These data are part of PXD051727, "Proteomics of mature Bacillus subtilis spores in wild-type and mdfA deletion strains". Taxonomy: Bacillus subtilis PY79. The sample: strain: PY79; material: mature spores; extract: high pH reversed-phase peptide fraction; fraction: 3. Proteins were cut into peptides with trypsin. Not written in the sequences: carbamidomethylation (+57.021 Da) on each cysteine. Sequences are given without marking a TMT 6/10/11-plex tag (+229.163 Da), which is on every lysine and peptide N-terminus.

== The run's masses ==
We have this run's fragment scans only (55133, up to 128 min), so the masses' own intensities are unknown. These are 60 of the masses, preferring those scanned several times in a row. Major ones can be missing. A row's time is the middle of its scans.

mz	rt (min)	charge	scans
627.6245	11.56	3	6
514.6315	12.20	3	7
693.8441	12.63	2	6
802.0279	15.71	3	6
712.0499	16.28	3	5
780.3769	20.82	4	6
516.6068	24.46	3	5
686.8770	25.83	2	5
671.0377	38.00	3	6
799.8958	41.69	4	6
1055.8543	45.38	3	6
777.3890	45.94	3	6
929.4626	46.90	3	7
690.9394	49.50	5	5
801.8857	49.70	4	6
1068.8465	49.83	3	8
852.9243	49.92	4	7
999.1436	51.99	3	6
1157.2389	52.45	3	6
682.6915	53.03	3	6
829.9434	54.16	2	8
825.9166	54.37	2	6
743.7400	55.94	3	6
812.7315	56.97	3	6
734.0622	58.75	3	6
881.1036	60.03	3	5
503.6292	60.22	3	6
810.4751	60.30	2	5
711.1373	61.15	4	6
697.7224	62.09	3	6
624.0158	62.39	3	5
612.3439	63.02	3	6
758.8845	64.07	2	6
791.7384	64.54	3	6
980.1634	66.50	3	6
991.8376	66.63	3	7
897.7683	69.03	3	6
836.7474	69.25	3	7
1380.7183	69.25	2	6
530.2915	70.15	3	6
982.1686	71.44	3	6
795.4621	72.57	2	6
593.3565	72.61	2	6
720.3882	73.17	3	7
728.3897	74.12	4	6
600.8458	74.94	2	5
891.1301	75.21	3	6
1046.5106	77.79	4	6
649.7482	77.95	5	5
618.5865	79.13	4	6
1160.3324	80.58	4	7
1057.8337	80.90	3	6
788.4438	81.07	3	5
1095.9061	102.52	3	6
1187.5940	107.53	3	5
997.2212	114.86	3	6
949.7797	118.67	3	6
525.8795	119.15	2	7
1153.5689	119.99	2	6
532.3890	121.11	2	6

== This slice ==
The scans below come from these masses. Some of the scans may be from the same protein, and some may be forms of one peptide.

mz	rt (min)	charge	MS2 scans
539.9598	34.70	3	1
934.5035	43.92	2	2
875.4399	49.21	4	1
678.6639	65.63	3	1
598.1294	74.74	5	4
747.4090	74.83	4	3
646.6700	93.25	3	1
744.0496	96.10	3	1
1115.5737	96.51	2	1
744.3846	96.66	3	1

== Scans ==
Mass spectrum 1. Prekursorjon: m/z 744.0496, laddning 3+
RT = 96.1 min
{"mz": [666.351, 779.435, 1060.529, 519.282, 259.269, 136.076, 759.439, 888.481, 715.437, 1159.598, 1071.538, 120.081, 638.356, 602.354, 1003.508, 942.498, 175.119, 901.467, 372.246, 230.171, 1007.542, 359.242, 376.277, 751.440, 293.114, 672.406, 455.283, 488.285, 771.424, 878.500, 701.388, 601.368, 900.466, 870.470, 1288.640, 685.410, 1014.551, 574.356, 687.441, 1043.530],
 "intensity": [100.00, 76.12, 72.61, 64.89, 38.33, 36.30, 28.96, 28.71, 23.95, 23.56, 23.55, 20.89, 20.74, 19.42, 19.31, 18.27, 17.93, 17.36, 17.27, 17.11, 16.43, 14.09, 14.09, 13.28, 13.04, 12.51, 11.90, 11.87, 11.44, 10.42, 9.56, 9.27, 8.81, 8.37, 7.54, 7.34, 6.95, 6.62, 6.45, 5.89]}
Best hit: AAM[+15.9949]FLYEVGDESAIEALR
Probability: 99%
From: Uncharacterized protein YpgR (ypgR, P54169)
Labelled peaks: 666.351 is b4, 779.435 is b5, 1060.529 is y10, 519.282 is b3, 136.076 is immonium Y, 759.439 is y7, 888.481 is y8, 715.437 is b5-CH4SO, 1159.598 is y11, 1071.538 is b7, 120.081 is immonium F, 638.356 is a4, 602.354 is b4-CH4SO, 1003.508 is y9, 942.498 is b6, 175.119 is y1, 372.246 is b2, 230.171 is whole tag, 1007.542 is b7-CH4SO, 359.242 is y3, 751.440 is a5, 293.114 is int. YE, 672.406 is y6, 455.283 is b3-CH4SO, 488.285 is y4, 878.500 is b6-CH4SO, 601.368 is y5, 870.470 is y8-H2O, 1288.640 is y12

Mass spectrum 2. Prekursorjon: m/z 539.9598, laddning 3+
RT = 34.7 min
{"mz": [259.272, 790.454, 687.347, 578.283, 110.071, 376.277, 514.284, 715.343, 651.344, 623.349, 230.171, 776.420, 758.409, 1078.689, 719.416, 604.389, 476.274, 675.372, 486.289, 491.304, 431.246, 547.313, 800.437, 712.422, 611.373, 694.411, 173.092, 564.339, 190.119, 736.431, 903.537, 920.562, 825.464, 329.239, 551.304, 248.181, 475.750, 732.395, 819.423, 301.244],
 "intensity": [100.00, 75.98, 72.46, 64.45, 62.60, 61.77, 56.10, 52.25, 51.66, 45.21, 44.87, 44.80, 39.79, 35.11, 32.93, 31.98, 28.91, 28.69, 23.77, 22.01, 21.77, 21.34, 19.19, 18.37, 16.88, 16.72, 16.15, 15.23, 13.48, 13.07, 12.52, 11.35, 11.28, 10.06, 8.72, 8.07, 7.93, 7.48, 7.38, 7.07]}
Best hit: GGSM[+15.9949]HIADLDK
Probability: 99%
From: Acetoin:2,6-dichlorophenolindophenol oxidoreductase subunit alpha (acoA, O31404)
Labelled peaks: 790.454 is y5, 687.347 is a5, 578.283 is b4, 110.071 is immonium H, 376.277 is y1, 514.284 is b4-CH4SO, 715.343 is b5, 651.344 is b5-CH4SO, 230.171 is whole tag, 719.416 is y4, 604.389 is y3, 491.304 is y2, 431.246 is b3, 903.537 is y6

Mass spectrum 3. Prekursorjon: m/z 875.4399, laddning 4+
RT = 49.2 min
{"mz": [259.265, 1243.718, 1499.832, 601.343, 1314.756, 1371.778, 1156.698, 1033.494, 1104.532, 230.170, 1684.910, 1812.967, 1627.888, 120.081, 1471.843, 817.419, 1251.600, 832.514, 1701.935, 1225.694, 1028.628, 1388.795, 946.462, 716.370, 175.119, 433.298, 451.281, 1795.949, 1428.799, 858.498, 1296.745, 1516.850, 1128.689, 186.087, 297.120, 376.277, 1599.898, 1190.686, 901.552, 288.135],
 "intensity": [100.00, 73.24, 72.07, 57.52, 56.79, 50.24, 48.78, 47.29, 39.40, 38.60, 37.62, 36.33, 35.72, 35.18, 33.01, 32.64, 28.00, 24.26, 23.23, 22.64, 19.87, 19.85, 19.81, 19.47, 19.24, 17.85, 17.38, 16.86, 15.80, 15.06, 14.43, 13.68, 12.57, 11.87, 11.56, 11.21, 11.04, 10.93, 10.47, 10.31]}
Best hit: unknown
A peptide near this m/z would explain some peaks: KQNQQSAAGQQGQFGTEFASETDAQQVR (4+), giving 175.119 is y1, 601.343 is y5, 716.370 is y6, 817.419 is y7, 946.462 is y8, 1033.494 is y9, 1104.532 is y10, 1243.718 is b7, 1251.600 is y11, 1314.756 is b8, 1371.778 is b9, 1499.832 is b10, 1627.888 is b11, 1684.910 is b12, 1812.967 is b13

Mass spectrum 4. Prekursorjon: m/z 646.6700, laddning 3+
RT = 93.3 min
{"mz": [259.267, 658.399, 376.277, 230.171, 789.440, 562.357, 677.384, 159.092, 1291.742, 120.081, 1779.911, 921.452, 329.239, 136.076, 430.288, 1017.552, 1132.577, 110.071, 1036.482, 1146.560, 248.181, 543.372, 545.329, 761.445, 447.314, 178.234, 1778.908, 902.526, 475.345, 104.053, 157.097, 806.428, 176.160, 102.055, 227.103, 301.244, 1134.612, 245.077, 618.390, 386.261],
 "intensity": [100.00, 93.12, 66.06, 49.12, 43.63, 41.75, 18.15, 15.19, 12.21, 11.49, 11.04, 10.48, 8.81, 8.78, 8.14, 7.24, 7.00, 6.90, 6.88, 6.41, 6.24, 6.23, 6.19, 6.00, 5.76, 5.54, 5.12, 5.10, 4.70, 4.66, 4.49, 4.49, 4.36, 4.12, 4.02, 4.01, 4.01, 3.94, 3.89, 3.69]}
Best hit: VTLDMLDDEDWK
Probability: 99%
From: Uncharacterized protein YpgR (ypgR, P54169)
Labelled peaks: 658.399 is b4, 376.277 is y1, 230.171 is whole tag, 789.440 is b5, 562.357 is y2, 677.384 is y3, 159.092 is immonium W, 921.452 is y5, 329.239 is b1, 430.288 is b2, 1017.552 is b7, 1132.577 is b8, 1036.482 is y6, 543.372 is b3, 545.329 is y2-NH3, 761.445 is a5, 902.526 is b6, 104.053 is immonium M, 806.428 is y4, 102.055 is immonium E, 301.244 is a1, 245.077 is int. DE

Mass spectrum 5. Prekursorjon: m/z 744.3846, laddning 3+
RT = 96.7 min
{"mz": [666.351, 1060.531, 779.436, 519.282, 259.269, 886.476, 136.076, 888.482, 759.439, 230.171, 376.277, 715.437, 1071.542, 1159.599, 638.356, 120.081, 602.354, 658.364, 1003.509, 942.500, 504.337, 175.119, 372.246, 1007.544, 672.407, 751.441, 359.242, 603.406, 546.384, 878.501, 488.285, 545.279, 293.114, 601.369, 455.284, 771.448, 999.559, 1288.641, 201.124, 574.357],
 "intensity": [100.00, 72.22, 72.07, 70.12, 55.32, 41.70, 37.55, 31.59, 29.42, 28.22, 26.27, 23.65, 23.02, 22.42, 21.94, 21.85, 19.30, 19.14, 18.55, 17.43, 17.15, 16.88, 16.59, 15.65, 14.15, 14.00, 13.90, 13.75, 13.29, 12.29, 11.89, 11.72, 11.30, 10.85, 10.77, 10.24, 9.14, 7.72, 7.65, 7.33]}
Best hit: AAM[+15.9949]FLYEVGDESAIEALR picked at isotope +1
Probability: 99%
From: Uncharacterized protein YpgR (ypgR, P54169)
Labelled peaks: 666.351 is b4, 1060.531 is y10, 779.436 is b5, 519.282 is b3, 136.076 is immonium Y, 888.482 is y8, 759.439 is y7, 230.171 is whole tag, 715.437 is b5-CH4SO, 1071.542 is b7, 1159.599 is y11, 638.356 is a4, 120.081 is immonium F, 602.354 is b4-CH4SO, 1003.509 is y9, 942.500 is b6, 175.119 is y1, 372.246 is b2, 1007.544 is b7-CH4SO, 672.407 is y6, 751.441 is a5, 359.242 is y3, 878.501 is b6-CH4SO, 488.285 is y4, 293.114 is int. YE, 601.369 is y5, 455.284 is b3-CH4SO, 1288.641 is y12

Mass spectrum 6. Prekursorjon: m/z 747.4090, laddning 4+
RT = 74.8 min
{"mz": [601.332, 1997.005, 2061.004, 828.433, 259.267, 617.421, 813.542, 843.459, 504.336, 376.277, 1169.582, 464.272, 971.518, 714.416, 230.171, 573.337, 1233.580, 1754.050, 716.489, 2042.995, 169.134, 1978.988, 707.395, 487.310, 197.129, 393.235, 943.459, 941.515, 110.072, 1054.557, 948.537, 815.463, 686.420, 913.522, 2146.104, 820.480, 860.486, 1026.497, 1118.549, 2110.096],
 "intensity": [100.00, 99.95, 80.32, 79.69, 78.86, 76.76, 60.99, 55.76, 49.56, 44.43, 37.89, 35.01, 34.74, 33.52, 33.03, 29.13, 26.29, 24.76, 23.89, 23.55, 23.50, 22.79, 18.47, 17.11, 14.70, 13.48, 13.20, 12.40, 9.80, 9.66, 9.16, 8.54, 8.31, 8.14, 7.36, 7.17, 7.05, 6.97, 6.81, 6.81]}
Best hit: YAHLEQM[+15.9949]DPKEEDIPVLQK
Probability: 99%
From: Uncharacterized protein YpgR (ypgR, P54169)
Labelled peaks: 601.332 is b3, 1997.005 is b13-CH4SO, 2061.004 is b13, 828.433 is b17+++, 617.421 is y3, 813.542 is y5, 843.459 is b5, 504.336 is y2, 376.277 is y1, 1169.582 is b8-CH4SO, 464.272 is b2, 971.518 is b6, 714.416 is b4, 230.171 is whole tag, 573.337 is a3, 1233.580 is b8, 1754.050 is y11, 716.489 is y4, 2042.995 is b13-H2O, 169.134 is int. PV-CO, 487.310 is y2-NH3, 197.129 is int. PV, 393.235 is b1, 941.515 is int. PKEEDI, 110.072 is immonium H, 1054.557 is b7-CH4SO, 815.463 is a5, 686.420 is a4, 1118.549 is b7, 2110.096 is b14-CH4SO

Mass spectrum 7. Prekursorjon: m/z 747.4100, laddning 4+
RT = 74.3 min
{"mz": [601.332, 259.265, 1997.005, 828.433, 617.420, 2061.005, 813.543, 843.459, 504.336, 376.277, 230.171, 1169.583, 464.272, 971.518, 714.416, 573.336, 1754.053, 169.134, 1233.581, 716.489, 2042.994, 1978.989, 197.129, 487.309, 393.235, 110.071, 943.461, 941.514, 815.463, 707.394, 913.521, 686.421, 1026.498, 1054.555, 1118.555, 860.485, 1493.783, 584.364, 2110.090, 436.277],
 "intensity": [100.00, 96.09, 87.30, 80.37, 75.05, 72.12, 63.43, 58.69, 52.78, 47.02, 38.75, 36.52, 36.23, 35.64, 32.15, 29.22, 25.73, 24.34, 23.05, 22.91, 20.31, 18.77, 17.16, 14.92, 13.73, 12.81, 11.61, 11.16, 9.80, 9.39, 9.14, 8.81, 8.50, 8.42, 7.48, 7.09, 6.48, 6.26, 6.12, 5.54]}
Same precursor as scan 6. The peaks in common include scan 6's b13, b17+++, y1, y2, y3, y4, y5 and y11.
Best hit: YAHLEQM[+15.9949]DPKEEDIPVLQK
Probability: 99%
From: Uncharacterized protein YpgR (ypgR, P54169)
Labelled peaks: 601.332 is b3, 1997.005 is b13-CH4SO, 828.433 is b17+++, 617.420 is y3, 2061.005 is b13, 813.543 is y5, 843.459 is b5, 504.336 is y2, 376.277 is y1, 230.171 is whole tag, 1169.583 is b8-CH4SO, 464.272 is b2, 971.518 is b6, 714.416 is b4, 573.336 is a3, 1754.053 is y11, 169.134 is int. PV-CO, 1233.581 is b8, 716.489 is y4, 2042.994 is b13-H2O, 197.129 is int. PV, 487.309 is y2-NH3, 393.235 is b1, 110.071 is immonium H, 941.514 is int. PKEEDI, 815.463 is a5, 686.421 is a4, 1054.555 is b7-CH4SO, 1118.555 is b7, 584.364 is int. PKE, 2110.090 is b14-CH4SO, 436.277 is a2

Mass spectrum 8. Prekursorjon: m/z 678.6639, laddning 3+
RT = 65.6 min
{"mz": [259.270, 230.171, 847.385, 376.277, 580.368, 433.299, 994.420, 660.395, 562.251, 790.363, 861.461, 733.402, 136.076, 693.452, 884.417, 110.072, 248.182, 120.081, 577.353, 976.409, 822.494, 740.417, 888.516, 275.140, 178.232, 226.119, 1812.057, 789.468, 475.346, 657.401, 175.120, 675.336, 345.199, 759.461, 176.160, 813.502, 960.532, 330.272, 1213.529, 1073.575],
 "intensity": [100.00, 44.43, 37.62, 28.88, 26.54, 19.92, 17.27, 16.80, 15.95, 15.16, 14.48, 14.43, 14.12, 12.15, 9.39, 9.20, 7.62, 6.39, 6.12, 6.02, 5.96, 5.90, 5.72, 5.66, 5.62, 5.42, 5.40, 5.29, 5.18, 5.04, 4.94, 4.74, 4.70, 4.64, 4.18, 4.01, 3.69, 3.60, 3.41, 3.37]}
Best hit: GCDLDGM[+15.9949]M[+15.9949]AEIFGK
Probability: 99%
From: Acetoin:2,6-dichlorophenolindophenol oxidoreductase subunit alpha (acoA, O31404)
Labelled peaks: 230.171 is whole tag, 847.385 is b6, 376.277 is y1, 580.368 is y3, 433.299 is y2, 994.420 is b7, 562.251 is b3, 790.363 is b5, 693.452 is y4, 120.081 is immonium F, 976.409 is b7-H2O, 822.494 is y5, 675.336 is b4

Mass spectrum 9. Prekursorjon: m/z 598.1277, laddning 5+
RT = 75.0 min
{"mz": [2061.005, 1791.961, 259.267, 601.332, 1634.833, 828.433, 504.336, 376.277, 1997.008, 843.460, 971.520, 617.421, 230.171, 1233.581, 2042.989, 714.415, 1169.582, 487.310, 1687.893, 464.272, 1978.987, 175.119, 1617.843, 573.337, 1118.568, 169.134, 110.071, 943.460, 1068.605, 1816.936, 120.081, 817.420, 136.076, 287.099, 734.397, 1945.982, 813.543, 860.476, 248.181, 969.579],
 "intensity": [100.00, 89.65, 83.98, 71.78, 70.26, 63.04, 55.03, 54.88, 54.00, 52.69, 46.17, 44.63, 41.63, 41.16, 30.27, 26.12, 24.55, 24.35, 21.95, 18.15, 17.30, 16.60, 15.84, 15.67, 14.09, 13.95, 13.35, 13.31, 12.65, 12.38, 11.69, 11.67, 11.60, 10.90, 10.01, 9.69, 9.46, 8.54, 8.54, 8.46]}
The same neutral mass as scan 6, in a different charge state and at about the same time. Recurring here: scan 6's b6, b8, b13, b17+++, y1, y2, y3 and y5.
Best hit: YAHLEQM[+15.9949]DPKEEDIPVLQK
Probability: 99%
From: Uncharacterized protein YpgR (ypgR, P54169)
Labelled peaks: 2061.005 is b13, 601.332 is b3, 828.433 is b17+++, 504.336 is y2, 376.277 is y1, 1997.008 is b13-CH4SO, 843.460 is b5, 971.520 is b6, 617.421 is y3, 230.171 is whole tag, 1233.581 is b8, 2042.989 is b13-H2O, 714.415 is b4, 1169.582 is b8-CH4SO, 487.310 is y2-NH3, 1687.893 is b10, 464.272 is b2, 573.337 is a3, 110.071 is immonium H, 1816.936 is b11, 136.076 is immonium Y, 1945.982 is b12, 813.543 is y5

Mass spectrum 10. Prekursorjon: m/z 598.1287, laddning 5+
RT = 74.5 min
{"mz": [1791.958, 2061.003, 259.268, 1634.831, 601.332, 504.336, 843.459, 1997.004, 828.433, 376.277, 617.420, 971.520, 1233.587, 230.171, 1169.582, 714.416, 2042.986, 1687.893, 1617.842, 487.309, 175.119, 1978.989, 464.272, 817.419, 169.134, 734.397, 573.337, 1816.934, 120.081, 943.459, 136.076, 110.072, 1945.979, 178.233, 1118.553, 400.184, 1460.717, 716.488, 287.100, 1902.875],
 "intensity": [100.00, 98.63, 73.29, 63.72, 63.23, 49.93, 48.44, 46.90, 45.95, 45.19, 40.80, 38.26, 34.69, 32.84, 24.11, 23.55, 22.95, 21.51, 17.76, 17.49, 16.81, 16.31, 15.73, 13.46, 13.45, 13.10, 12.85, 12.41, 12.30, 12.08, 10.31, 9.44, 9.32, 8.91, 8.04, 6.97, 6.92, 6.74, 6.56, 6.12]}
Same neutral mass as scan 6, at another charge and at about the same time. The peaks in common include that scan's b7, b8, b13, b17+++, y1, y2, y3 and y4.
Best hit: YAHLEQM[+15.9949]DPKEEDIPVLQK
Probability: 99%
From: Uncharacterized protein YpgR (ypgR, P54169)
Labelled peaks: 2061.003 is b13, 601.332 is b3, 504.336 is y2, 843.459 is b5, 1997.004 is b13-CH4SO, 828.433 is b17+++, 376.277 is y1, 617.420 is y3, 971.520 is b6, 1233.587 is b8, 230.171 is whole tag, 1169.582 is b8-CH4SO, 714.416 is b4, 2042.986 is b13-H2O, 1687.893 is b10, 487.309 is y2-NH3, 464.272 is b2, 573.337 is a3, 1816.934 is b11, 136.076 is immonium Y, 110.072 is immonium H, 1945.979 is b12, 1118.553 is b7, 716.488 is y4

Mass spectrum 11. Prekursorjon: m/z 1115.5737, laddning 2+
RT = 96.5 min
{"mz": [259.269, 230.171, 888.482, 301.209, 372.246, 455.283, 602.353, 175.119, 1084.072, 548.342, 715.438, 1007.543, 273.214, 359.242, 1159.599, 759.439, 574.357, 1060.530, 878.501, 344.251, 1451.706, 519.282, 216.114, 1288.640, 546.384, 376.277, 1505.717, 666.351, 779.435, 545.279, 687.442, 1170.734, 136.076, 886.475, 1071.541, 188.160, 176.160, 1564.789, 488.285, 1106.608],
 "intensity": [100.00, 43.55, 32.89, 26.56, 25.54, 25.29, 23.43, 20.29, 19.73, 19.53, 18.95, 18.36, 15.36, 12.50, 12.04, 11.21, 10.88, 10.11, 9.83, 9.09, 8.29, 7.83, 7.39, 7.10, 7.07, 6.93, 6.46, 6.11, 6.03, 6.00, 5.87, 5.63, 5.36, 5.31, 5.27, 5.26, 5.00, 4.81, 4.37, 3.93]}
The same neutral mass as scan 1, at another charge and at about the same time. The peaks in common include scan 1's y1, y3, y4, y7, y8, y10, y11 and y12.
Best hit: AAM[+15.9949]FLYEVGDESAIEALR
Probability: 90%
From: Uncharacterized protein YpgR (ypgR, P54169)
Labelled peaks: 230.171 is whole tag, 888.482 is y8, 301.209 is b1, 372.246 is b2, 455.283 is b3-CH4SO, 602.353 is b4-CH4SO, 175.119 is y1, 715.438 is b5-CH4SO, 1007.543 is b7-CH4SO, 273.214 is a1, 359.242 is y3, 1159.599 is y11, 759.439 is y7, 1060.530 is y10, 878.501 is b6-CH4SO, 344.251 is a2, 1451.706 is y13, 519.282 is b3, 1288.640 is y12, 666.351 is b4, 779.435 is b5, 136.076 is immonium Y, 1071.541 is b7, 1564.789 is y14, 488.285 is y4, 1106.608 is b8-CH4SO

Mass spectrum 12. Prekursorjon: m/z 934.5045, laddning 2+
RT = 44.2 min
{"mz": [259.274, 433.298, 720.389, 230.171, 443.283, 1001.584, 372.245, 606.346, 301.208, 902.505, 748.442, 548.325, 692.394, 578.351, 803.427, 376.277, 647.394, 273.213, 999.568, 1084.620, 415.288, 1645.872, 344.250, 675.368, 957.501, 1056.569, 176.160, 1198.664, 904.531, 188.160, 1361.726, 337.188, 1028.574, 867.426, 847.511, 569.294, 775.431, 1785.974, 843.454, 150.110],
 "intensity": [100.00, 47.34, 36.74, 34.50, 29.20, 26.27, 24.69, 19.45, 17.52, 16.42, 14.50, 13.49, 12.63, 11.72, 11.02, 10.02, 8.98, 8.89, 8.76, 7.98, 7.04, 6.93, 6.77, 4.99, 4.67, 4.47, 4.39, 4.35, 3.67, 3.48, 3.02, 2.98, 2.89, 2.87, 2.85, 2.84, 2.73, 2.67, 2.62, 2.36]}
Best hit: AAAYNM[+15.9949]PGVTVDGK
Probability: 99%
From: Acetoin:2,6-dichlorophenolindophenol oxidoreductase subunit alpha (acoA, O31404)
Labelled peaks: 433.298 is y2, 720.389 is b5, 230.171 is whole tag, 443.283 is b3, 1001.584 is y8, 372.245 is b2, 606.346 is b4, 301.208 is b1, 902.505 is parent-CH4SO++, 748.442 is y5, 548.325 is y3, 692.394 is a5, 578.351 is a4, 803.427 is b6-CH4SO, 376.277 is y1, 647.394 is y4, 273.213 is a1, 1084.620 is y9-CH4SO, 415.288 is a3, 344.250 is a2, 957.501 is b8-CH4SO, 1056.569 is b9-CH4SO, 1198.664 is y10-CH4SO, 904.531 is y7, 1361.726 is y11-CH4SO, 867.426 is b6, 847.511 is y6, 569.294 is int. PGVTVD

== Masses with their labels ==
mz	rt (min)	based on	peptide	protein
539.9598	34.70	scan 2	GGSM[+15.9949]HIADLDK	acoA
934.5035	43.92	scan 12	AAAYNM[+15.9949]PGVTVDGK	acoA
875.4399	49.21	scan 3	unlabelled	-
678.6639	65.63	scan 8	GCDLDGM[+15.9949]M[+15.9949]AEIFGK	acoA
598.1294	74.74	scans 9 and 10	YAHLEQM[+15.9949]DPKEEDIPVLQK	ypgR
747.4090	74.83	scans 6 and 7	YAHLEQM[+15.9949]DPKEEDIPVLQK	ypgR
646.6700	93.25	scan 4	VTLDMLDDEDWK	ypgR
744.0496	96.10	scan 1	AAM[+15.9949]FLYEVGDESAIEALR	ypgR
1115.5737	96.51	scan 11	AAM[+15.9949]FLYEVGDESAIEALR	ypgR
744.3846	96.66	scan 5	AAM[+15.9949]FLYEVGDESAIEALR picked at isotope +1	ypgR

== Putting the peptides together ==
- Scans 1, 4, 5, 6, 7, 9, 10 and 11: 3 peptides of Uncharacterized protein YpgR (ypgR, P54169). These scans cover residues 210-221, 224-242 and 317-334 of its 377 residues.
- Scans 2, 8 and 12: 3 peptides of Acetoin:2,6-dichlorophenolindophenol oxidoreductase subunit alpha (acoA, O31404). These scans cover residues 83-96, 105-115 and 203-216 of its 333 residues.